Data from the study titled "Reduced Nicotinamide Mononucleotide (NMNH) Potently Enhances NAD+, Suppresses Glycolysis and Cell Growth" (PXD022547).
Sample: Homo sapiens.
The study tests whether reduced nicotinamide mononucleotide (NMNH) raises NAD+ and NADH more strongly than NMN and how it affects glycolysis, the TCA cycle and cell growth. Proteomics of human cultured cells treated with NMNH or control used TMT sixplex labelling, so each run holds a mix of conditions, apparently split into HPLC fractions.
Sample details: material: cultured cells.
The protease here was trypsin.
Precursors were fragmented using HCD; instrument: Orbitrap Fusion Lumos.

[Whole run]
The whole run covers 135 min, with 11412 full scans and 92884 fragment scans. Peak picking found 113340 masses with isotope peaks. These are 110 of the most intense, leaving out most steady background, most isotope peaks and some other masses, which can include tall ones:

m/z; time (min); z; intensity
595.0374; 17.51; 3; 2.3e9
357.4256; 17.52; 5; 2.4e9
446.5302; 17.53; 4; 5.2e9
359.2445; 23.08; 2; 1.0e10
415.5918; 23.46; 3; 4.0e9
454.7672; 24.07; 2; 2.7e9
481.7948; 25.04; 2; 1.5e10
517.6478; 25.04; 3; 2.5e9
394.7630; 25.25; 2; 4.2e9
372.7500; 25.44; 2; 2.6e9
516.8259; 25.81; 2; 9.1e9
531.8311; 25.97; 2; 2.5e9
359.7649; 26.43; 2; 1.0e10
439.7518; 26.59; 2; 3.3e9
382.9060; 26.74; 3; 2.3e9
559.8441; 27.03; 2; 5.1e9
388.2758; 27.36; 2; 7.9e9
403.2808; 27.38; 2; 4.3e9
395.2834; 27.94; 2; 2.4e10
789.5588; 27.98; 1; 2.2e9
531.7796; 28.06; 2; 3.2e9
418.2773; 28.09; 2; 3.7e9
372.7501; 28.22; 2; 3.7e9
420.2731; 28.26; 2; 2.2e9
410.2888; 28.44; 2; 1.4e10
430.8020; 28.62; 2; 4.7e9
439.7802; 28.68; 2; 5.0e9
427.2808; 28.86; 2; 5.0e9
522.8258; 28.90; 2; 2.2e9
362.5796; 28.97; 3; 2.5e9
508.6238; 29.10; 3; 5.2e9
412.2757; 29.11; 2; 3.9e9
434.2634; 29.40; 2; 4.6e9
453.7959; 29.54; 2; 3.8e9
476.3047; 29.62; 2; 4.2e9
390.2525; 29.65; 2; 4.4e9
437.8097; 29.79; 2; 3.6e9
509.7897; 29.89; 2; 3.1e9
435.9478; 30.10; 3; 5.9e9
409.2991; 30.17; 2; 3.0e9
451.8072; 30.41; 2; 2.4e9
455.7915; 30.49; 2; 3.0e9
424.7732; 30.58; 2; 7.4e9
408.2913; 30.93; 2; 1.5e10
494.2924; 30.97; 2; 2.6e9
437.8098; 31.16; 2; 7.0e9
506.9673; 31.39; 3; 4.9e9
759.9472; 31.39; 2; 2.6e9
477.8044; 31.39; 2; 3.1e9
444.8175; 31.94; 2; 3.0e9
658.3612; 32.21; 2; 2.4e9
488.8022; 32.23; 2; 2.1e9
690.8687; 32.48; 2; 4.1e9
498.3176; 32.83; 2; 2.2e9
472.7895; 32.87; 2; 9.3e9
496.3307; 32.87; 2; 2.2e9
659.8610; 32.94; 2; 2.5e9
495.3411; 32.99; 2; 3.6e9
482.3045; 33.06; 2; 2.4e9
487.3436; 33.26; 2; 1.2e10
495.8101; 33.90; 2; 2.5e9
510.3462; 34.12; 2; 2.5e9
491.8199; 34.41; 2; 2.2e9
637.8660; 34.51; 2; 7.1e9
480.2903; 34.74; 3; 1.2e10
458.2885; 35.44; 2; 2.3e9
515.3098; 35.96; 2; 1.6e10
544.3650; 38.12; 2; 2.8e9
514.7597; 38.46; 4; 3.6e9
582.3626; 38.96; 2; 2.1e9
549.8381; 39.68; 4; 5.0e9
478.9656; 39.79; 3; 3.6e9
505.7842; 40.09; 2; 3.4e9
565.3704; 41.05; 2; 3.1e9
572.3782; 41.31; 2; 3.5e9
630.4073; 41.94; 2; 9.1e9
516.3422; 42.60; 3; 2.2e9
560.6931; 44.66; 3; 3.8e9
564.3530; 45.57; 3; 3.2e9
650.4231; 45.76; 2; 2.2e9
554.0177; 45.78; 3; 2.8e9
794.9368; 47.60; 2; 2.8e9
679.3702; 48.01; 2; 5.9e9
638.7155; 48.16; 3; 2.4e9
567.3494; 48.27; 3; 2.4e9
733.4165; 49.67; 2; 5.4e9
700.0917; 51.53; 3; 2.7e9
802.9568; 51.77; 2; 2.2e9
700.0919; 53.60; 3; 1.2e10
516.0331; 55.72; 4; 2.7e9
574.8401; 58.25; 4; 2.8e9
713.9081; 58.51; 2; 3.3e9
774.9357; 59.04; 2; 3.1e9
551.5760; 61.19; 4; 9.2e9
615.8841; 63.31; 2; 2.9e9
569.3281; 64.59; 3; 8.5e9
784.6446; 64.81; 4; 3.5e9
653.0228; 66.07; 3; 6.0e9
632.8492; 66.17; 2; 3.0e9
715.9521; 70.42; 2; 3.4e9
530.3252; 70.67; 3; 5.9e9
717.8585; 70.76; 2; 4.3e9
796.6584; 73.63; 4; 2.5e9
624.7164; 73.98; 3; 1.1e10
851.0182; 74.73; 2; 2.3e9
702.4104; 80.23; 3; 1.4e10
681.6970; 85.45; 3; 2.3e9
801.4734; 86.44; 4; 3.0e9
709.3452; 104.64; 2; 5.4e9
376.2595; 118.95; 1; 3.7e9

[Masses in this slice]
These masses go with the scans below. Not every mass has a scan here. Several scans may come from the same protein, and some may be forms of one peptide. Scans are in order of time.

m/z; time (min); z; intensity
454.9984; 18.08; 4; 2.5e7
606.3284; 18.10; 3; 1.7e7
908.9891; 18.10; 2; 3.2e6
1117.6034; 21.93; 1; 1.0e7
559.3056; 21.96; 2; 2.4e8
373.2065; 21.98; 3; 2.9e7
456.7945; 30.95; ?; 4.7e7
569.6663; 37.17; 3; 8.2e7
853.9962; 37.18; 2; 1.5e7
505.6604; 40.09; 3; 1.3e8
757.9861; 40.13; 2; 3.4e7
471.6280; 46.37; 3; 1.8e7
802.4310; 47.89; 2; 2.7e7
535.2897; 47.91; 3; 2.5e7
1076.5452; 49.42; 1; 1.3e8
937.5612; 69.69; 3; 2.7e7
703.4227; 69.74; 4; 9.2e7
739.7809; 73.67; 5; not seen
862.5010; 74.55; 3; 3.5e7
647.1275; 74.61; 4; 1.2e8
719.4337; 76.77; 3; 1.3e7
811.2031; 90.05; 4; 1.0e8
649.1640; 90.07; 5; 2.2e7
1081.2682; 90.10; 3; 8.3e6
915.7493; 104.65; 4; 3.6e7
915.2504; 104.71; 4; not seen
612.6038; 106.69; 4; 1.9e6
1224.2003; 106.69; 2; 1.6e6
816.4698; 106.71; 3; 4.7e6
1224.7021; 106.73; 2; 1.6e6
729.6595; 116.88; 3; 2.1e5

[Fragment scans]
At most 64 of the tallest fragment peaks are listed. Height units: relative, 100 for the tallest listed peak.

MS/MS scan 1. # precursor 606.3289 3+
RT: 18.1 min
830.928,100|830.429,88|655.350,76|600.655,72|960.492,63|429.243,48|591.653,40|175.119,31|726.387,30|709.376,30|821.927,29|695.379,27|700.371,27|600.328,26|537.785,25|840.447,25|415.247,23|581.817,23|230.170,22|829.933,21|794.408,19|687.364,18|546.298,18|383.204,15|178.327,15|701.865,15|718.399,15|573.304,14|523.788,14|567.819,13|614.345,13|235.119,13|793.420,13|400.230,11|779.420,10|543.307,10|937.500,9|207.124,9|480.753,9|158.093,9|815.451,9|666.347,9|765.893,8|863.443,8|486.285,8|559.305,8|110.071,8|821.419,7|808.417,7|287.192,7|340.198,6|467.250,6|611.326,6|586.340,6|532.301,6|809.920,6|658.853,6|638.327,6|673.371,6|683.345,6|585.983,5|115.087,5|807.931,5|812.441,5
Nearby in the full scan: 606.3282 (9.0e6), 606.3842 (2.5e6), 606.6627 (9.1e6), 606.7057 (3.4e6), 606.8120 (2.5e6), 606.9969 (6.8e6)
First choice: [+229.1629]-GQAGASRPHAPGTPAGR (0.99)
Peak labels: [(655.35, "y7"), (600.66, "precursor-NH3^3+"), (960.49, "y10"), (429.24, "b7^2+"), (175.12, "y1"), (726.39, "y8"), (709.38, "b13^2+"), (821.93, "b16^2+"), (700.37, "b13-H2O^2+"), (600.33, "precursor-H2O^3+"), (537.79, "b9-NH3^2+"), (840.45, "b7-NH3"), (415.25, "b2"), (581.82, "b10^2+"), (230.17, "whole tag"), (546.30, "b9^2+"), (383.20, "y4-NH3"), (701.87, "y15^2+"), (573.30, "b10-NH3^2+"), (614.35, "b5"), (235.12, "PH internal"), (793.42, "b15^2+"), (400.23, "y4"), (543.31, "b4"), (937.50, "b8-NH3"), (207.12, "PH-CO internal"), (480.75, "y10^2+"), (158.09, "y1-NH3"), (666.35, "y14^2+"), (765.89, "y16^2+"), (863.44, "y9"), (486.29, "b3"), (110.07, "H immonium"), (287.19, "b1"), (658.85, "b12^2+"), (638.33, "y7-NH3")]

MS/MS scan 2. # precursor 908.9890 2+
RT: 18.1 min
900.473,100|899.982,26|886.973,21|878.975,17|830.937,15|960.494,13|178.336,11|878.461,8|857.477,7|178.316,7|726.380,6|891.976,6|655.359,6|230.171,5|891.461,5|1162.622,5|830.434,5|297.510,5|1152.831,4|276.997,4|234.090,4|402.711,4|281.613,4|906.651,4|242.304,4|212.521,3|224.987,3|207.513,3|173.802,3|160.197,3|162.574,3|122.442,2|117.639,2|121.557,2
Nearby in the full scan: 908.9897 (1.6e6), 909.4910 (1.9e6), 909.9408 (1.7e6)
The same neutral mass as scan 1, at another charge and at about the same time. Shared peaks include scan 1's y7, y8 and y10.
First choice: [+229.1629]-GQAGASRPHAPGTPAGR (0.60)
Peak labels: [(900.47, "precursor-NH3^2+"), (899.98, "precursor-H2O^2+"), (960.49, "y10"), (857.48, "b7"), (726.38, "y8"), (655.36, "y7"), (230.17, "whole tag"), (1162.62, "b10")]

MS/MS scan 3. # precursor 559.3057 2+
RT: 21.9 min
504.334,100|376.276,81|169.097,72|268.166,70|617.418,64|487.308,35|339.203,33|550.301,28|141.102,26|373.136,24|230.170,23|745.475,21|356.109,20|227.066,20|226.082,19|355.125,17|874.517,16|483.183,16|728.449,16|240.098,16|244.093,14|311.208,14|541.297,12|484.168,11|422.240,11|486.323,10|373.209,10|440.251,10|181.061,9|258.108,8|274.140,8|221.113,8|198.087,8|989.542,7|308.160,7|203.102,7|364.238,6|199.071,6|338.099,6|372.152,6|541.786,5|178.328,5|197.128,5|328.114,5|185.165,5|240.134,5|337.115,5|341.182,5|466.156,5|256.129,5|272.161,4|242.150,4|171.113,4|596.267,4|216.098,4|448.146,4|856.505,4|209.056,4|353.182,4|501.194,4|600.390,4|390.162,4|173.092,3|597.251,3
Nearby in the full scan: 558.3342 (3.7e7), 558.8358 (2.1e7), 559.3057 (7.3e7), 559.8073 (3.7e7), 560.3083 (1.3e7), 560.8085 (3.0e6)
First choice: QDEQLQK[+229.1629] (0.99)
Peak labels: [(504.33, "y2"), (376.28, "y1"), (617.42, "y3"), (487.31, "y2-NH3"), (550.30, "precursor-H2O^2+"), (373.14, "b3"), (230.17, "whole tag"), (745.48, "y4"), (356.11, "b3-NH3"), (227.07, "b2-NH3"), (226.08, "b2-H2O"), (355.13, "b3-H2O"), (874.52, "y5"), (483.18, "b4-H2O"), (728.45, "y4-NH3"), (240.10, "EQ-H2O internal"), (244.09, "b2"), (484.17, "b4-NH3"), (486.32, "y2-H2O"), (258.11, "EQ internal"), (989.54, "y6"), (242.15, "QL internal"), (596.27, "b5-H2O"), (216.10, "a2"), (856.51, "y5-H2O"), (501.19, "b4"), (600.39, "y3-NH3"), (597.25, "b5-NH3")]

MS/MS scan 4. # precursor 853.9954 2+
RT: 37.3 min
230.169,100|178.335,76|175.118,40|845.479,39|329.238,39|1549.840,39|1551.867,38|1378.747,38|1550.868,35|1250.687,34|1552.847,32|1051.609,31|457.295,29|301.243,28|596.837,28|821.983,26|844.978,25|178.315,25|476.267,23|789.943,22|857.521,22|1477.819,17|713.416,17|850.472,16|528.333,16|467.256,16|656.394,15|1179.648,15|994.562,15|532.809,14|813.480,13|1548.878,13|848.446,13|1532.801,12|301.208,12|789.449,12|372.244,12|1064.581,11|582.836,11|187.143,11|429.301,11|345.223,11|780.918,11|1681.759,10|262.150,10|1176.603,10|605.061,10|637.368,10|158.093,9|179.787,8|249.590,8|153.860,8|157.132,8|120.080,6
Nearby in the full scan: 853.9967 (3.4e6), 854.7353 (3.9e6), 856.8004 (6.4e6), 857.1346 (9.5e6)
First choice: [+229.1629]-VQAQGHTLQVAGLR (0.99)
Peak labels: [(230.17, "whole tag"), (175.12, "y1"), (845.48, "precursor-NH3^2+"), (329.24, "b1"), (1378.75, "y13"), (1250.69, "y12"), (1051.61, "y10"), (457.30, "b2"), (301.24, "a1"), (596.84, "b9^2+"), (844.98, "precursor-H2O^2+"), (476.27, "b7^2+"), (857.52, "y8"), (713.42, "b5"), (850.47, "b6"), (528.33, "b3"), (467.26, "b7-H2O^2+"), (656.39, "b4"), (1179.65, "y11"), (994.56, "y9"), (532.81, "b8^2+"), (429.30, "a2"), (345.22, "y3"), (637.37, "b10-H2O^2+"), (158.09, "y1-NH3")]

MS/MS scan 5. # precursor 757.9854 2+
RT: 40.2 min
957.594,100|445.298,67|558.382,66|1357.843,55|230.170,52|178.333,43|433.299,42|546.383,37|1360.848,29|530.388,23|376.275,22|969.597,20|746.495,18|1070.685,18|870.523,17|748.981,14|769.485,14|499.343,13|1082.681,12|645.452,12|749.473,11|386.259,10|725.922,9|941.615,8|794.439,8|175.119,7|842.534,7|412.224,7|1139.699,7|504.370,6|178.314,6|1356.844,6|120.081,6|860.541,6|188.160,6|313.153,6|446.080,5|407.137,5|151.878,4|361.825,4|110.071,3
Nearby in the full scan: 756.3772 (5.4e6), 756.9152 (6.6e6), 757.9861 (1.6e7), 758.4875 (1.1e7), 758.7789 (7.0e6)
First choice: SK[+229.1629]LPNTVLGK[+229.1629] (0.99)
Peak labels: [(957.59, "y7"), (445.30, "b2"), (558.38, "b3"), (230.17, "whole tag"), (433.30, "y2"), (546.38, "y3"), (530.39, "a3"), (376.28, "y1"), (969.60, "b7"), (746.50, "y5"), (1070.69, "y8"), (870.52, "b6"), (748.98, "precursor-H2O^2+"), (769.49, "b5"), (1082.68, "b8"), (645.45, "y4"), (749.47, "precursor-NH3^2+"), (842.53, "y6-H2O"), (1139.70, "b9"), (860.54, "y6"), (313.15, "PNT internal")]

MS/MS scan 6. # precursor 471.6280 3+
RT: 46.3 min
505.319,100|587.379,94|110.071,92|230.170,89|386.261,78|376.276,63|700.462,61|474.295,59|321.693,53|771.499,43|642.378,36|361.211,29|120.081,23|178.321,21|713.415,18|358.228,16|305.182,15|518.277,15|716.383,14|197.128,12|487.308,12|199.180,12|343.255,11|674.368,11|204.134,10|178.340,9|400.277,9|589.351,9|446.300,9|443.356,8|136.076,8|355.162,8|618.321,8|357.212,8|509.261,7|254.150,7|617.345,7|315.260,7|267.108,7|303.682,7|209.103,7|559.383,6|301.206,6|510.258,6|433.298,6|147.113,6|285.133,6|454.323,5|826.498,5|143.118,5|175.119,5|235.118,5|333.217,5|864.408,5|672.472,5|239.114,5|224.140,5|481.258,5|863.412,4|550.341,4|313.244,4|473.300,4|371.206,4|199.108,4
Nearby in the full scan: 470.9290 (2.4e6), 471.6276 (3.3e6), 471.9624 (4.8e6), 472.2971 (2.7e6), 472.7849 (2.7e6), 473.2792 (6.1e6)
First choice: [+229.1629]-MILLAHEK[+229.1629] (0.99)
Peak labels: [(505.32, "y2"), (587.38, "b3"), (110.07, "H immonium"), (230.17, "whole tag"), (376.28, "y1"), (700.46, "b4"), (474.30, "b2"), (321.69, "y3^2+"), (771.50, "b5"), (642.38, "y3"), (361.21, "b1"), (713.42, "y4"), (487.31, "y2-H2O"), (446.30, "a2"), (357.21, "y4^2+"), (267.11, "HE internal"), (209.10, "AH internal"), (559.38, "a3"), (826.50, "y5"), (333.22, "a1"), (672.47, "a4"), (239.11, "HE-CO internal")]

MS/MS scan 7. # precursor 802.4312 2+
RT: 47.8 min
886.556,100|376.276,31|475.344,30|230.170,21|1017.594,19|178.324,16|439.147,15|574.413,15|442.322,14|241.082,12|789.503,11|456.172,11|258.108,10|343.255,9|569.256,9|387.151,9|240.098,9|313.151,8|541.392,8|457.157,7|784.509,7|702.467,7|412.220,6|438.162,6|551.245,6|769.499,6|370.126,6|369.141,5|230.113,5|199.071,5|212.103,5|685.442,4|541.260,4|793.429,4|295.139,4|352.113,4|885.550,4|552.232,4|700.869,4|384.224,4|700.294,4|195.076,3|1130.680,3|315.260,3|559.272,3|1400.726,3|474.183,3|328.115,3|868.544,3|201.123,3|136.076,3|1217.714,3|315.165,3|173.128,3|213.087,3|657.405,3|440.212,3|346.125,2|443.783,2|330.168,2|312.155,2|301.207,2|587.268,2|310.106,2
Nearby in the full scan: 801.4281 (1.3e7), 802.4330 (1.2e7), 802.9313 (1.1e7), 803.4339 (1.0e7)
First choice: QEESLMPSQVVK[+229.1629] (0.99)
Peak labels: [(886.56, "y6"), (376.28, "y1"), (475.34, "y2"), (230.17, "whole tag"), (1017.59, "y7"), (574.41, "y3"), (241.08, "b2-NH3"), (789.50, "y5"), (456.17, "b4-H2O"), (258.11, "b2"), (569.26, "b5-H2O"), (387.15, "b3"), (240.10, "b2-H2O"), (313.15, "PSQ internal"), (457.16, "b4-NH3"), (702.47, "y4"), (412.22, "PSQV internal"), (370.13, "b3-NH3"), (369.14, "b3-H2O"), (230.11, "a2"), (685.44, "y4-NH3"), (793.43, "precursor-H2O^2+"), (295.14, "PSQ-H2O internal"), (700.29, "b6-H2O"), (1130.68, "y8"), (559.27, "a5"), (474.18, "b4"), (328.12, "EES-H2O internal"), (868.54, "y6-H2O"), (201.12, "SL internal"), (1217.71, "y9"), (315.17, "SQV internal"), (173.13, "SL-CO internal"), (346.13, "EES internal"), (443.78, "y6^2+"), (330.17, "ESL internal"), (312.16, "ESL-H2O internal"), (587.27, "b5")]

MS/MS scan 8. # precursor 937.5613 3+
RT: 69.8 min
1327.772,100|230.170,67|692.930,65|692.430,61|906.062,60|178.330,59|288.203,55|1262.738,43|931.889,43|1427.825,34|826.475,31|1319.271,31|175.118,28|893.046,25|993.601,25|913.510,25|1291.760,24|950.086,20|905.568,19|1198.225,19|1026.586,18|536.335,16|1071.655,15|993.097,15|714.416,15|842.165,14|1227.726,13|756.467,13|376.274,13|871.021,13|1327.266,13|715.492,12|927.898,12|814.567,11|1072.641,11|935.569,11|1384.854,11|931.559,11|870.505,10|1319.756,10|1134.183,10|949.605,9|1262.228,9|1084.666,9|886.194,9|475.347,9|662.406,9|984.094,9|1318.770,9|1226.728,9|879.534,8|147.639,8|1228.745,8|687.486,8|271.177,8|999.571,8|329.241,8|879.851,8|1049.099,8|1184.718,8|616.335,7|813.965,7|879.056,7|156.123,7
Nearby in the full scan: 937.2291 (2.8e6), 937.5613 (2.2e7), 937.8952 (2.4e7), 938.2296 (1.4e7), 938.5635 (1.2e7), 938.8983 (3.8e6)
First choice: [+229.1629]-QK[+229.1629]VQELQDK[+229.1629]LSPLAQELR (0.99)
Peak labels: [(230.17, "whole tag"), (692.93, "y10^2+ isotope"), (692.43, "y10^2+"), (288.20, "y2"), (931.89, "precursor-NH3^3+"), (1427.83, "b8"), (826.48, "y7"), (175.12, "y1"), (893.05, "b9^2+"), (993.60, "b11^2+ isotope"), (913.51, "y8"), (1026.59, "y9"), (536.34, "b5^2+"), (1071.66, "b5"), (993.10, "b11^2+"), (714.42, "b8^2+"), (715.49, "b2"), (814.57, "b3"), (931.56, "precursor-H2O^3+"), (870.51, "y13^2+"), (949.61, "b10^2+"), (1262.23, "b16^2+"), (984.09, "b11-H2O^2+"), (1318.77, "b17^2+"), (687.49, "a2"), (271.18, "y2-NH3"), (1184.72, "b6"), (616.34, "y5"), (813.97, "y12^2+")]

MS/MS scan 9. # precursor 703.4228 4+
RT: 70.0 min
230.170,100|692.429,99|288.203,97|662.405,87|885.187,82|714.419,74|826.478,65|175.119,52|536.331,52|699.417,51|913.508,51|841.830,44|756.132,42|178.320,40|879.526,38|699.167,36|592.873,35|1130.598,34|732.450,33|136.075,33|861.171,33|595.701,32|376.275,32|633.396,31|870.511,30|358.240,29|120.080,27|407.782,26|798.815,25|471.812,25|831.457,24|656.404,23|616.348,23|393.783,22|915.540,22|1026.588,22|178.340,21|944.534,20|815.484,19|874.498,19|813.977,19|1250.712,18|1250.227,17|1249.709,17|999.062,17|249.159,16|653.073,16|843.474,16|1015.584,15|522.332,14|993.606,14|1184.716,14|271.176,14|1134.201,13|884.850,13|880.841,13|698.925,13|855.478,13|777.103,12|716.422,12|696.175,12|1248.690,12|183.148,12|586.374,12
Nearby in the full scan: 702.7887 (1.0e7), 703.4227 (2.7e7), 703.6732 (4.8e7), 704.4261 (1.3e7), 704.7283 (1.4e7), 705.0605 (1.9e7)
The same neutral mass as scan 8, in a different charge state and at about the same time. Shared peaks include scan 8's y2, y5, y7, y8, y9, y10^2+, y12^2+ and y13^2+.
First choice: [+229.1629]-QK[+229.1629]VQELQDK[+229.1629]LSPLAQELR (0.99)
Peak labels: [(230.17, "whole tag"), (692.43, "y10^2+"), (288.20, "y2"), (662.41, "b11^3+"), (714.42, "b8^2+"), (826.48, "y7"), (175.12, "y1"), (536.33, "b5^2+"), (699.42, "precursor-NH3^4+ isotope"), (913.51, "y8"), (841.83, "b16^3+"), (756.13, "b14^3+"), (879.53, "b17^3+"), (699.17, "precursor-NH3^4+"), (592.87, "b6^2+"), (732.45, "b13^3+"), (595.70, "b9^3+"), (633.40, "b10^3+"), (870.51, "y13^2+"), (407.78, "b3^2+"), (798.82, "b15^3+"), (471.81, "b4^2+"), (616.35, "y5"), (1026.59, "y9"), (813.98, "y12^2+"), (999.06, "y15^2+"), (271.18, "y2-NH3"), (698.93, "precursor-H2O^4+"), (586.37, "DK[+229.1629]L internal")]

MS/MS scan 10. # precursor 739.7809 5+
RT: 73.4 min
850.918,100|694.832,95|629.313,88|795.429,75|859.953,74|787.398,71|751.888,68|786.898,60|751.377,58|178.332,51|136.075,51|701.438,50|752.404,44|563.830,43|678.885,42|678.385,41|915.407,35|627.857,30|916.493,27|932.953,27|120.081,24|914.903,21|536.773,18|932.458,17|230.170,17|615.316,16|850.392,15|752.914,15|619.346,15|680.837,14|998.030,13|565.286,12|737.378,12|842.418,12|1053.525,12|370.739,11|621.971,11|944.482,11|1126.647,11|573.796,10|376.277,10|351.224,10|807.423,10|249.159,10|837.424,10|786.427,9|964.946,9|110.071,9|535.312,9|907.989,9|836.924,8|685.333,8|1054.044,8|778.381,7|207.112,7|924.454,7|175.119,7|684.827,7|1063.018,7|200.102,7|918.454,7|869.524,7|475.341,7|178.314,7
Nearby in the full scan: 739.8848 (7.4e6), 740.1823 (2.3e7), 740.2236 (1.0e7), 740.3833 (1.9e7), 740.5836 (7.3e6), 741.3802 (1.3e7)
First choice: [+229.1629]-AYAANSHQGQMLAQYIESFTQGSIEAHK[+229.1629]R (0.99)
Peak labels: [(850.92, "b14^2+"), (694.83, "b11^2+"), (629.31, "b10^2+"), (795.43, "y12^2+"), (859.95, "y13^2+"), (787.40, "b13^2+ isotope"), (786.90, "b13^2+"), (751.38, "b12^2+"), (136.08, "Y immonium"), (563.83, "y8^2+"), (678.89, "y10^2+ isotope"), (678.39, "y10^2+"), (627.86, "y9^2+"), (916.49, "y14^2+"), (932.95, "b15^2+ isotope"), (120.08, "F immonium"), (536.77, "b8^2+"), (932.46, "b15^2+"), (230.17, "whole tag"), (619.35, "y9-NH3^2+"), (998.03, "y15^2+"), (565.29, "b9^2+"), (842.42, "b14-NH3^2+"), (1053.53, "b17^2+"), (370.74, "y4^2+"), (944.48, "b7"), (1126.65, "y8"), (807.42, "b6"), (786.43, "y12-H2O^2+"), (110.07, "H immonium"), (535.31, "b3"), (907.99, "y14-NH3^2+"), (778.38, "b13-NH3^2+"), (175.12, "y1"), (200.10, "AQ internal"), (869.52, "y5")]

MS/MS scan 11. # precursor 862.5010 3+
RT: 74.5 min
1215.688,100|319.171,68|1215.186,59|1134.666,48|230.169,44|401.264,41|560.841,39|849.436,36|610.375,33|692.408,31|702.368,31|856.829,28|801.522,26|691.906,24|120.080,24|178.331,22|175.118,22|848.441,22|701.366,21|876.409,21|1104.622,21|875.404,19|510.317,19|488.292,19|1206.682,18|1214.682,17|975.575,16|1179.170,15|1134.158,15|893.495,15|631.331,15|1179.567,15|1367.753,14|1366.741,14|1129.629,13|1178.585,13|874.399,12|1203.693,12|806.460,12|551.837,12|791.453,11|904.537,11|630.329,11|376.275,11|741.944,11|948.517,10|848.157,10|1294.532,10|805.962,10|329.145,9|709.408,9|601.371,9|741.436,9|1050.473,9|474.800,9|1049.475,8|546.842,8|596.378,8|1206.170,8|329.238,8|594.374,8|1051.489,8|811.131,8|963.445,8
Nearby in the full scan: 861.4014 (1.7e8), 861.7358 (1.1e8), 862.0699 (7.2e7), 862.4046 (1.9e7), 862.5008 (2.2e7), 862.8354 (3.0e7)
First choice: [+229.1629]-VK[+229.1629]DFATVYVEAIK[+229.1629]DSGR (0.99)
Peak labels: [(319.17, "y3"), (230.17, "whole tag"), (401.26, "b3^2+"), (560.84, "b6^2+"), (610.38, "b7^2+"), (692.41, "b8^2+ isotope"), (856.83, "precursor-NH3^3+"), (801.52, "b3"), (691.91, "b8^2+"), (120.08, "F immonium"), (175.12, "y1"), (1104.62, "y8"), (510.32, "b5^2+"), (488.29, "y7^2+"), (975.58, "y7"), (1134.16, "b14^2+"), (1367.75, "y10 isotope"), (1366.74, "y10"), (1203.69, "y9"), (806.46, "b10^2+ isotope"), (551.84, "b6-H2O^2+"), (791.45, "y5"), (904.54, "y6"), (741.94, "b9^2+ isotope"), (805.96, "b10^2+"), (601.37, "b7-H2O^2+"), (741.44, "b9^2+"), (474.80, "b4^2+"), (329.24, "b1")]

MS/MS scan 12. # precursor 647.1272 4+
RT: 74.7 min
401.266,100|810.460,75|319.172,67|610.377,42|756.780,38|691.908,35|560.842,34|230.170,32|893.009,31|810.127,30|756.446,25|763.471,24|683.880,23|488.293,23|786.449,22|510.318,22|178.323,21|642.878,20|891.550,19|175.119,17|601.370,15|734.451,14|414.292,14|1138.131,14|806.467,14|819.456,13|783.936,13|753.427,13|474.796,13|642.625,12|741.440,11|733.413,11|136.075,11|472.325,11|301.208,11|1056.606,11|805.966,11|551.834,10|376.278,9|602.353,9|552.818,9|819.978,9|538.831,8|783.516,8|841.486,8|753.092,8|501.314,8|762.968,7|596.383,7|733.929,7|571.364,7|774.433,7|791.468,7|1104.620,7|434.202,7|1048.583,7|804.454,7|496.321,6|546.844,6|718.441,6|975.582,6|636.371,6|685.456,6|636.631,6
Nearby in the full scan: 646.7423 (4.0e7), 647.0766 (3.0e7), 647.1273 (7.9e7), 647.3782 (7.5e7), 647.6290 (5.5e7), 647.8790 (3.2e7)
Same neutral mass as scan 11, at another charge and at about the same time. Shared peaks include scan 11's b9^2+, b10^2+, y1, y3, y5, y7, y7^2+ and y8.
First choice: [+229.1629]-VK[+229.1629]DFATVYVEAIK[+229.1629]DSGR (0.99)
Peak labels: [(401.27, "b3^2+"), (810.46, "y13-H2O^2+"), (319.17, "y3"), (610.38, "b7^2+"), (756.78, "b14^3+ isotope"), (691.91, "b8^2+"), (560.84, "b6^2+"), (230.17, "whole tag"), (756.45, "b14^3+"), (683.88, "y10^2+"), (488.29, "y7^2+"), (510.32, "b5^2+"), (642.88, "precursor-NH3^4+"), (175.12, "y1"), (601.37, "b7-H2O^2+"), (806.47, "b10^2+ isotope"), (819.46, "y13^2+"), (783.94, "y12^2+"), (753.43, "y16^3+ isotope"), (474.80, "b4^2+"), (642.63, "precursor-H2O^4+"), (741.44, "b9^2+"), (733.41, "y11^2+"), (136.08, "Y immonium"), (805.97, "b10^2+"), (551.83, "b6-H2O^2+"), (602.35, "y9^2+"), (552.82, "y8^2+"), (783.52, "b3-H2O"), (841.49, "b11^2+"), (753.09, "y16^3+"), (501.31, "b5-H2O^2+"), (774.43, "y5-NH3"), (791.47, "y5"), (1104.62, "y8"), (434.20, "y4"), (804.45, "b16^3+"), (975.58, "y7")]

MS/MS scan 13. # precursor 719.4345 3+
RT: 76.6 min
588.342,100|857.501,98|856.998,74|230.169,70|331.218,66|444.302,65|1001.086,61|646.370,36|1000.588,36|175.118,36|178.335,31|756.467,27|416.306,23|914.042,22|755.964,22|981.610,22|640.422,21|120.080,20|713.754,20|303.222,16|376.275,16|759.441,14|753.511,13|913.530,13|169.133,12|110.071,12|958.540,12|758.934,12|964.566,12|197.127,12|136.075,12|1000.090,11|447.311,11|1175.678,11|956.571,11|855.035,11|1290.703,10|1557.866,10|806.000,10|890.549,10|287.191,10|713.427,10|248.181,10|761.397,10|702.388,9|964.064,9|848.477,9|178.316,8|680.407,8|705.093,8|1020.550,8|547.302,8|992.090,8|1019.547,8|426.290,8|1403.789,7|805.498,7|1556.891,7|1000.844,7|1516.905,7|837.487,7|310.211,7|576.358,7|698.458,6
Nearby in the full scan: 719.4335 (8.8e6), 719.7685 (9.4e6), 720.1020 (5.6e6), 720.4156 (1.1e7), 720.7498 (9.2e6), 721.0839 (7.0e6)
First choice: [+229.1629]-TIPVILDGK[+229.1629]DVVAMAR (0.99)
Peak labels: [(588.34, "y9^2+"), (857.50, "y14^2+ isotope"), (857.00, "y14^2+"), (230.17, "whole tag"), (331.22, "b1"), (444.30, "b2"), (646.37, "y6"), (175.12, "y1"), (756.47, "b10^2+ isotope"), (416.31, "a2"), (755.96, "b10^2+"), (981.61, "b7"), (640.42, "b4"), (713.75, "precursor-NH3^3+"), (303.22, "a1"), (759.44, "y12^2+ isotope"), (753.51, "b5"), (169.13, "PV-CO internal"), (758.93, "y12^2+"), (197.13, "PV internal"), (1175.68, "y9"), (855.04, "b12^2+"), (1290.70, "y10"), (806.00, "b11^2+ isotope"), (890.55, "b13^2+"), (713.43, "precursor-H2O^3+"), (761.40, "y7"), (848.48, "y14-NH3^2+"), (547.30, "y5"), (426.29, "b2-H2O"), (1403.79, "y11"), (805.50, "b11^2+"), (310.21, "IPV internal"), (698.46, "b9^2+")]

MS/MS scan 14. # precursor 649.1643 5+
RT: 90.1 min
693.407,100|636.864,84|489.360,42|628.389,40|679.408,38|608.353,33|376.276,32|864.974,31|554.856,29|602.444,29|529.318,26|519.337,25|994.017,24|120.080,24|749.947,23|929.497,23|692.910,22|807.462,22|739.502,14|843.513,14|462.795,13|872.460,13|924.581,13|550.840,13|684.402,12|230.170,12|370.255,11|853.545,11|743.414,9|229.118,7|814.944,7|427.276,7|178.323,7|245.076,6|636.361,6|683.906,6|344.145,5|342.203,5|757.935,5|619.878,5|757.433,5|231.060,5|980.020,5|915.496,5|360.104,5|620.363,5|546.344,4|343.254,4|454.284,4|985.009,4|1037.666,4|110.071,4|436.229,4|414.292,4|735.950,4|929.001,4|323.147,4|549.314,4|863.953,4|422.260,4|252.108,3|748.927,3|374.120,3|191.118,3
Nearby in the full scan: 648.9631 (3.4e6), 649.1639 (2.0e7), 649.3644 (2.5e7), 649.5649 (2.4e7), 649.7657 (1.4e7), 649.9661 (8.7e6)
First choice: [+229.1629]-LADVDK[+229.1629]DGLLDDEEFALANHLIK[+229.1629] (0.99)
Peak labels: [(693.41, "b9^2+"), (636.86, "b8^2+"), (489.36, "y2"), (628.39, "b4"), (608.35, "b7^2+"), (376.28, "y1"), (864.97, "b12^2+"), (554.86, "y8^2+"), (602.44, "y3"), (529.32, "b3"), (519.34, "y7^2+"), (994.02, "b14^2+"), (120.08, "F immonium"), (749.95, "b10^2+"), (929.50, "b13^2+"), (692.91, "y10^2+"), (807.46, "b11^2+"), (739.50, "y4"), (462.80, "y6^2+"), (872.46, "y13^2+"), (924.58, "y6"), (550.84, "b6^2+"), (684.40, "b9-H2O^2+"), (230.17, "whole tag"), (370.26, "y4^2+"), (853.55, "y5"), (743.41, "b5"), (229.12, "LD internal"), (814.94, "y12^2+"), (427.28, "y5^2+"), (245.08, "DE internal"), (683.91, "y10-H2O^2+"), (344.15, "LDD internal"), (342.20, "LLD internal"), (757.94, "y11^2+ isotope"), (619.88, "y9-NH3^2+"), (757.43, "y11^2+"), (231.06, "DD internal"), (360.10, "DDE internal"), (546.34, "y8-NH3^2+"), (343.25, "b1"), (454.28, "y6-NH3^2+"), (985.01, "b14-H2O^2+"), (1037.67, "y7"), (110.07, "H immonium"), (436.23, "LANH internal"), (414.29, "b2"), (929.00, "y14^2+"), (323.15, "ANH internal"), (863.95, "y13-NH3^2+"), (252.11, "NH internal"), (374.12, "DEE internal")]

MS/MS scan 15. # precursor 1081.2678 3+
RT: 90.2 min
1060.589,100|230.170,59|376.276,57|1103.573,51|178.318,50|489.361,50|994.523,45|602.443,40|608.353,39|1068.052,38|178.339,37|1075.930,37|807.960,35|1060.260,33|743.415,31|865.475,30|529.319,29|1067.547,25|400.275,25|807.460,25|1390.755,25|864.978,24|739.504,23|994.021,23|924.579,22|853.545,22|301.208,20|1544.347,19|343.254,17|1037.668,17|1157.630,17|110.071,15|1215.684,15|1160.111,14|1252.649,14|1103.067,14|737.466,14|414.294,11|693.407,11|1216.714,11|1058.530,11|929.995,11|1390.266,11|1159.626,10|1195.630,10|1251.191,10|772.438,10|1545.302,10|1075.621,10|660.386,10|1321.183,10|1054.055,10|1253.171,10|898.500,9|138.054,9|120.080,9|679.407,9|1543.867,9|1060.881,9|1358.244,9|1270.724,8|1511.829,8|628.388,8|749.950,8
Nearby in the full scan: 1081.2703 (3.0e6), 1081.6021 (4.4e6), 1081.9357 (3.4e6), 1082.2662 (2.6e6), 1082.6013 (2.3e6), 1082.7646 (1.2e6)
Same neutral mass as scan 14, at another charge and at about the same time. Shared peaks include that scan's b14^2+, y1, y2, y3, y4, y5, y6 and y7.
First choice: [+229.1629]-LADVDK[+229.1629]DGLLDDEEFALANHLIK[+229.1629] (0.99)
Peak labels: [(230.17, "whole tag"), (376.28, "y1"), (489.36, "y2"), (994.52, "b14^2+ isotope"), (602.44, "y3"), (608.35, "b7^2+"), (1068.05, "b15^2+ isotope"), (807.96, "b11^2+ isotope"), (743.42, "b5"), (865.48, "b12^2+ isotope"), (529.32, "b3"), (1067.55, "b15^2+"), (807.46, "b11^2+"), (864.98, "b12^2+"), (739.50, "y4"), (994.02, "b14^2+"), (924.58, "y6"), (853.55, "y5"), (343.25, "b1"), (1037.67, "y7"), (110.07, "H immonium"), (1215.68, "b7"), (1103.07, "b16^2+"), (414.29, "b2"), (693.41, "b9^2+"), (1159.63, "b17^2+"), (120.08, "F immonium"), (628.39, "b4"), (749.95, "b10^2+")]

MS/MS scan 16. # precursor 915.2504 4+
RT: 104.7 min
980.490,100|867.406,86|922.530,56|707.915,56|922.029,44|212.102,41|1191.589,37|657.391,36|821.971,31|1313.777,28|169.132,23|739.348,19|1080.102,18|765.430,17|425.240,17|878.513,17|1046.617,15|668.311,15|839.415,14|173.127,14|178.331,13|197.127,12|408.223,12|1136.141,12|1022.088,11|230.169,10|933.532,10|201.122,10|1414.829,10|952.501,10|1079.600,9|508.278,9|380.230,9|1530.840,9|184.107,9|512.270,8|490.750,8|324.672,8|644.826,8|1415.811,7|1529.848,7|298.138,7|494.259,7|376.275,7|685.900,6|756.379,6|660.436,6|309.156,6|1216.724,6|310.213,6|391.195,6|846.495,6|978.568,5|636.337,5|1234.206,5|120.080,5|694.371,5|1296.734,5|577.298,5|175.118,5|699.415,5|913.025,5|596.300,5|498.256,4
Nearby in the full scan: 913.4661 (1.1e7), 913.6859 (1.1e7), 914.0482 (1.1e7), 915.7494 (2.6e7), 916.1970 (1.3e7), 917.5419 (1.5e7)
First choice: [+229.1629]-FMC[+57.0215]AQLPNPVLDSISIIDTPGILSGEK[+229.1629]QR (0.99)
Peak labels: [(980.49, "b6"), (867.41, "b5"), (922.53, "y15^2+ isotope"), (707.92, "y11^2+"), (922.03, "y15^2+"), (212.10, "PN internal"), (1191.59, "b8"), (657.39, "y10^2+"), (821.97, "y13^2+"), (1313.78, "y10"), (169.13, "PV-CO internal"), (739.35, "b4"), (1080.10, "y18^2+ isotope"), (765.43, "y12^2+"), (425.24, "PVLD internal"), (878.51, "y14^2+"), (1046.62, "y7"), (668.31, "b3"), (839.42, "a5"), (173.13, "SI-CO internal"), (197.13, "PV internal"), (408.22, "PNPV internal"), (1136.14, "y19^2+"), (1022.09, "y17^2+"), (230.17, "whole tag"), (933.53, "y6"), (201.12, "SI internal"), (1414.83, "y11"), (952.50, "a6"), (1079.60, "y18^2+"), (508.28, "b2"), (1530.84, "y12 isotope"), (184.11, "PN-CO internal"), (512.27, "PVLDS internal"), (1529.85, "y12"), (660.44, "y3"), (309.16, "PNP internal"), (1216.72, "y9"), (310.21, "PVL internal"), (846.50, "y5"), (978.57, "y16^2+"), (636.34, "PNPVLD internal"), (1234.21, "y21^2+"), (120.08, "F immonium"), (175.12, "y1"), (913.03, "y15-H2O^2+")]

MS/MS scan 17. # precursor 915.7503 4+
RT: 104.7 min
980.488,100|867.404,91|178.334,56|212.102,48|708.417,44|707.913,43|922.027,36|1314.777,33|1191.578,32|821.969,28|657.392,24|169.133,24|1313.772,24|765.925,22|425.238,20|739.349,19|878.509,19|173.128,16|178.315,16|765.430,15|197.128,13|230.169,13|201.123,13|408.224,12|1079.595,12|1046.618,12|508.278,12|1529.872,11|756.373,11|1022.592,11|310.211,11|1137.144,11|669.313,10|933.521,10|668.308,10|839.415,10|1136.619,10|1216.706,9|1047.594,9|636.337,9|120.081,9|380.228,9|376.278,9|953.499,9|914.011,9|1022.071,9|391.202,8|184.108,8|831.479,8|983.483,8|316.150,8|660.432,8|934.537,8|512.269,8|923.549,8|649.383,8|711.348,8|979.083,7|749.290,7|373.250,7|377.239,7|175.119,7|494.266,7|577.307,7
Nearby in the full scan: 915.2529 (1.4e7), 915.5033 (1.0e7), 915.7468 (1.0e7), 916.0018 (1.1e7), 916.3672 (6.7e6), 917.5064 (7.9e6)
First choice: [+229.1629]-FMC[+57.0215]AQLPNPVLDSISIIDTPGILSGEK[+229.1629]QR picked at isotope +2 (0.99)
Peak labels: [(980.49, "b6"), (867.40, "b5"), (212.10, "PN internal"), (708.42, "y11^2+ isotope"), (707.91, "y11^2+"), (922.03, "y15^2+"), (1314.78, "y10 isotope"), (1191.58, "b8"), (821.97, "y13^2+"), (657.39, "y10^2+"), (169.13, "PV-CO internal"), (1313.77, "y10"), (765.93, "y12^2+ isotope"), (425.24, "PVLD internal"), (739.35, "b4"), (878.51, "y14^2+"), (173.13, "SI-CO internal"), (765.43, "y12^2+"), (197.13, "PV internal"), (230.17, "whole tag"), (201.12, "SI internal"), (408.22, "PNPV internal"), (1079.60, "y18^2+"), (1046.62, "y7"), (508.28, "b2"), (1529.87, "y12"), (310.21, "PVL internal"), (669.31, "b3 isotope"), (933.52, "y6"), (668.31, "b3"), (839.42, "a5"), (1216.71, "y9"), (636.34, "PNPVLD internal"), (120.08, "F immonium"), (1022.07, "y17^2+"), (184.11, "PN-CO internal"), (316.15, "LDS internal"), (660.43, "y3"), (512.27, "PVLDS internal"), (711.35, "a4"), (377.24, "b1"), (175.12, "y1")]

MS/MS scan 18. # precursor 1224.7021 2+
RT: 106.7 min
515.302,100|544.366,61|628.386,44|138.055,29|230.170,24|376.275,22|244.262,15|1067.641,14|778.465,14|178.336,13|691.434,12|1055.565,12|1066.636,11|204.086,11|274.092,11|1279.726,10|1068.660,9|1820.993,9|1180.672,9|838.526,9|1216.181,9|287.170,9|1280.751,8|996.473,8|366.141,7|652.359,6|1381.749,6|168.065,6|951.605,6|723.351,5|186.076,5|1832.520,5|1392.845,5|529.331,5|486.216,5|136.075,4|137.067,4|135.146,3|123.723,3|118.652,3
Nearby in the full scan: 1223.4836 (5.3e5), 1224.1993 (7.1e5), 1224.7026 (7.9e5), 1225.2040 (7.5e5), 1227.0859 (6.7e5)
First choice: [+229.1629]-GLDIPLLDNVINYSFPAK[+229.1629] picked at isotope +1 (0.99)
Peak labels: [(515.30, "b3"), (544.37, "y3"), (628.39, "b4"), (230.17, "whole tag"), (376.28, "y1"), (1067.64, "b8 isotope"), (778.47, "y5"), (691.43, "y4"), (1055.57, "y7"), (1066.64, "b8"), (1180.67, "b9"), (838.53, "b6"), (1381.75, "y10"), (951.61, "b7"), (1392.85, "b11"), (136.08, "Y immonium")]

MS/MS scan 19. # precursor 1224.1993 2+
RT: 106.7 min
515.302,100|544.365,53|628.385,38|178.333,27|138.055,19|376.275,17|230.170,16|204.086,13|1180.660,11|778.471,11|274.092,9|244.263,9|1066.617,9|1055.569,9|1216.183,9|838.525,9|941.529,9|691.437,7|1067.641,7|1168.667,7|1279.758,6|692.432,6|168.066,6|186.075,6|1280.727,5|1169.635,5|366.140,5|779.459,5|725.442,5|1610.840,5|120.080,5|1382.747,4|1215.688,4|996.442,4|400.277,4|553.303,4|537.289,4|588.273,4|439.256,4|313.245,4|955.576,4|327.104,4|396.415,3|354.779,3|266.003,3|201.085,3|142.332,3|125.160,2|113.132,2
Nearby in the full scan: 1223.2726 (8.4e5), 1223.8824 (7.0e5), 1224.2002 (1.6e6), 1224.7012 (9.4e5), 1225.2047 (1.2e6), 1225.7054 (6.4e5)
First choice: [+229.1629]-GLDIPLLDNVINYSFPAK[+229.1629] (0.99)
Peak labels: [(515.30, "b3"), (544.37, "y3"), (628.39, "b4"), (376.28, "y1"), (230.17, "whole tag"), (1180.66, "b9"), (778.47, "y5"), (1066.62, "b8"), (1055.57, "y7"), (1216.18, "precursor-NH3^2+ isotope"), (838.53, "b6"), (941.53, "y6"), (691.44, "y4"), (1168.67, "y8"), (1279.76, "b10"), (725.44, "b5"), (120.08, "F immonium"), (1215.69, "precursor-NH3^2+"), (400.28, "b2"), (439.26, "LDIP internal")]

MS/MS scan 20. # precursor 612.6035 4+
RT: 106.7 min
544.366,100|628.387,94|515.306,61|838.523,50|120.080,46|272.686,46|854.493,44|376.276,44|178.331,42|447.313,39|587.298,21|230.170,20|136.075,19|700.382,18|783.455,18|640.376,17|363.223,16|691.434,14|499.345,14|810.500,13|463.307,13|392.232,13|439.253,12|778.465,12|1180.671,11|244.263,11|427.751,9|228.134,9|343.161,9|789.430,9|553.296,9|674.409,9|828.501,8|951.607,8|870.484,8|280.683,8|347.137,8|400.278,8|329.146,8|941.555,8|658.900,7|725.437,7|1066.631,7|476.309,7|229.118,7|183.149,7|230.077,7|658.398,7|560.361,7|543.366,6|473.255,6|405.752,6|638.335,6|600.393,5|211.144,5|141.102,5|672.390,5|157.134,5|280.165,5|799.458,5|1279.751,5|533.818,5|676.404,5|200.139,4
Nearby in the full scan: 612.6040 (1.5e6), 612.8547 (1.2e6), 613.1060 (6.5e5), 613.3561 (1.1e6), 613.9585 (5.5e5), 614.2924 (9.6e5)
Same neutral mass as scan 19, in a different charge state and at about the same time. The peaks in common include scan 19's b6, b8, b9, b10, y1, y3, y4 and y5.
First choice: [+229.1629]-GLDIPLLDNVINYSFPAK[+229.1629] (0.99)
Peak labels: [(544.37, "y3"), (628.39, "b4"), (515.31, "b3"), (838.52, "b6"), (120.08, "F immonium"), (272.69, "y3^2+"), (376.28, "y1"), (447.31, "y2"), (230.17, "whole tag"), (136.08, "Y immonium"), (691.43, "y4"), (439.25, "LDIP internal"), (778.47, "y5"), (1180.67, "b9"), (228.13, "IN internal"), (343.16, "LDN internal"), (553.30, "PLLDN internal"), (674.41, "y4-NH3"), (951.61, "b7"), (400.28, "b2"), (329.15, "DNV internal"), (725.44, "b5"), (1066.63, "b8"), (229.12, "LD internal"), (183.15, "IP-CO internal"), (230.08, "DN internal"), (600.39, "a4"), (211.14, "IP internal"), (1279.75, "b10"), (200.14, "IN-CO internal")]

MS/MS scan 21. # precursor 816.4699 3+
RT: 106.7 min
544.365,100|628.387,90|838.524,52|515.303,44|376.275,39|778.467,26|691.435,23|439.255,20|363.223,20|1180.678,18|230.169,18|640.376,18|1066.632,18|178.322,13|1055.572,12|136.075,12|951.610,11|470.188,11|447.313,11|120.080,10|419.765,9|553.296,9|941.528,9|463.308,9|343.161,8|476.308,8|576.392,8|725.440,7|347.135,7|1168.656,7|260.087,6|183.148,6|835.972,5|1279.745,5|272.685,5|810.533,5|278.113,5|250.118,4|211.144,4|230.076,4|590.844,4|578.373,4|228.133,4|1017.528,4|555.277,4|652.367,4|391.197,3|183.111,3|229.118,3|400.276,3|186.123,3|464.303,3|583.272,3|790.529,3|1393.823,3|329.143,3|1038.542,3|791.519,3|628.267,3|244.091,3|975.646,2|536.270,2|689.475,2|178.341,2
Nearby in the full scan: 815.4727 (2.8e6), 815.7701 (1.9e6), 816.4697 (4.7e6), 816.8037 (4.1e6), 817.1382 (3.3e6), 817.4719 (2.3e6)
Same neutral mass as scan 20, in a different charge state and at about the same time. The peaks in common include scan 20's b9, b10, y1, y2, y3, y3^2+, y4 and y5.
First choice: [+229.1629]-GLDIPLLDNVINYSFPAK[+229.1629] (0.99)
Peak labels: [(544.37, "y3"), (628.39, "b4"), (838.52, "b6"), (515.30, "b3"), (376.28, "y1"), (778.47, "y5"), (691.44, "y4"), (439.26, "LDIP internal"), (1180.68, "b9"), (230.17, "whole tag"), (1066.63, "b8"), (1055.57, "y7"), (136.08, "Y immonium"), (951.61, "b7"), (447.31, "y2"), (120.08, "F immonium"), (553.30, "PLLDN internal"), (941.53, "y6"), (343.16, "LDN internal"), (725.44, "b5"), (1168.66, "y8"), (183.15, "IP-CO internal"), (1279.75, "b10"), (272.69, "y3^2+"), (810.53, "a6"), (278.11, "NY internal"), (250.12, "NY-CO internal"), (211.14, "IP internal"), (230.08, "DN internal"), (228.13, "IN internal"), (652.37, "PLLDNV internal"), (391.20, "INY internal"), (229.12, "LD internal"), (400.28, "b2"), (329.14, "DNV internal"), (1038.54, "y7-NH3")]

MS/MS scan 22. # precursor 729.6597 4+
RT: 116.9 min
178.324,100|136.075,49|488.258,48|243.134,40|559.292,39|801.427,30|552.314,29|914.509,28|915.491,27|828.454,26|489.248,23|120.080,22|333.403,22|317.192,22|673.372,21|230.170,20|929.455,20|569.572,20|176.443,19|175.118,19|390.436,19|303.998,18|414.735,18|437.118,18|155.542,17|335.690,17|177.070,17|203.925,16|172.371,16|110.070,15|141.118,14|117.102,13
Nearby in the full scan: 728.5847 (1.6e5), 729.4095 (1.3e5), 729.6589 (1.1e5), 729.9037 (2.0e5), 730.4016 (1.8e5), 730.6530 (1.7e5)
First choice: not identified

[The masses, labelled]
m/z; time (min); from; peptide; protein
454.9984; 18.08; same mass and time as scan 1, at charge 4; [+229.1629]-GQAGASRPHAPGTPAGR; a variant or close relative of DDX54
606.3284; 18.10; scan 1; [+229.1629]-GQAGASRPHAPGTPAGR; a variant or close relative of DDX54
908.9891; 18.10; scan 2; [+229.1629]-GQAGASRPHAPGTPAGR (uncertain); a variant or close relative of DDX54, if the peptide is right
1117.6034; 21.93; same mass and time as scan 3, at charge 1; QDEQLQK[+229.1629]; CLTA
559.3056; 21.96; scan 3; QDEQLQK[+229.1629]; CLTA
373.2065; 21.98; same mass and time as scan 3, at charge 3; QDEQLQK[+229.1629]; CLTA
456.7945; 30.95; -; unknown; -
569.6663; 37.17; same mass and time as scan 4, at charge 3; [+229.1629]-VQAQGHTLQVAGLR; ALDH16A1
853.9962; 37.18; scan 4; [+229.1629]-VQAQGHTLQVAGLR; ALDH16A1
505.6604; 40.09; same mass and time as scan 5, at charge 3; SK[+229.1629]LPNTVLGK[+229.1629]; EHD1
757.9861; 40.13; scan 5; SK[+229.1629]LPNTVLGK[+229.1629]; EHD1
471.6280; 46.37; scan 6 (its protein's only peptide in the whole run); [+229.1629]-MILLAHEK[+229.1629]; DUS1L (rests on one peptide)
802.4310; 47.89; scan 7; QEESLMPSQVVK[+229.1629]; EHD1
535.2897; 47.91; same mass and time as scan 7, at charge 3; QEESLMPSQVVK[+229.1629]; EHD1
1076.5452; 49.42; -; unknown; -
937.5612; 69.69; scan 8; [+229.1629]-QK[+229.1629]VQELQDK[+229.1629]LSPLAQELR; APOA1 of Bos taurus, a contaminant
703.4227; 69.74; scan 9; [+229.1629]-QK[+229.1629]VQELQDK[+229.1629]LSPLAQELR; APOA1 of Bos taurus, a contaminant
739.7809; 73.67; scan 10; [+229.1629]-AYAANSHQGQMLAQYIESFTQGSIEAHK[+229.1629]R; DPP3
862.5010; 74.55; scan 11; [+229.1629]-VK[+229.1629]DFATVYVEAIK[+229.1629]DSGR; APOA1 of Bos taurus, a contaminant
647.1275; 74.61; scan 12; [+229.1629]-VK[+229.1629]DFATVYVEAIK[+229.1629]DSGR; APOA1 of Bos taurus, a contaminant
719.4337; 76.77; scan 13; [+229.1629]-TIPVILDGK[+229.1629]DVVAMAR; DDX54
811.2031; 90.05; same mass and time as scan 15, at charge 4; [+229.1629]-LADVDK[+229.1629]DGLLDDEEFALANHLIK[+229.1629]; EHD1
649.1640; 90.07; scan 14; [+229.1629]-LADVDK[+229.1629]DGLLDDEEFALANHLIK[+229.1629]; EHD1
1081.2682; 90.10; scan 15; [+229.1629]-LADVDK[+229.1629]DGLLDDEEFALANHLIK[+229.1629]; EHD1
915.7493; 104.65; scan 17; [+229.1629]-FMC[+57.0215]AQLPNPVLDSISIIDTPGILSGEK[+229.1629]QR picked at isotope +2; EHD1
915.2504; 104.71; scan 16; [+229.1629]-FMC[+57.0215]AQLPNPVLDSISIIDTPGILSGEK[+229.1629]QR; EHD1
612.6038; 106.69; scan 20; [+229.1629]-GLDIPLLDNVINYSFPAK[+229.1629]; DDX54
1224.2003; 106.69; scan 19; [+229.1629]-GLDIPLLDNVINYSFPAK[+229.1629]; DDX54
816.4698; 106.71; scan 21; [+229.1629]-GLDIPLLDNVINYSFPAK[+229.1629]; DDX54
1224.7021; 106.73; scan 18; [+229.1629]-GLDIPLLDNVINYSFPAK[+229.1629] picked at isotope +1; DDX54
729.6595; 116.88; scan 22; unknown; -

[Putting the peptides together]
- Scans 1, 13, 18, 19, 20 and 21: 3 peptides of ATP-dependent RNA helicase DDX54 (DDX54, Q8TDD1) or of its close relatives. Scan 2 may belong here too.
- Scans 5, 7, 14, 15, 16 and 17: 4 peptides of EH domain-containing protein 1 (EHD1, Q9H4M9). These scans cover residues 136-164, 399-410, 474-483 and 487-509 of its 534 residues.
- Scans 8, 9, 11 and 12: 2 peptides of Apolipoprotein A-I (APOA1, P15497, Bos taurus), a common contaminant. These scans cover residues 34-50 and 155-172 of its 265 residues.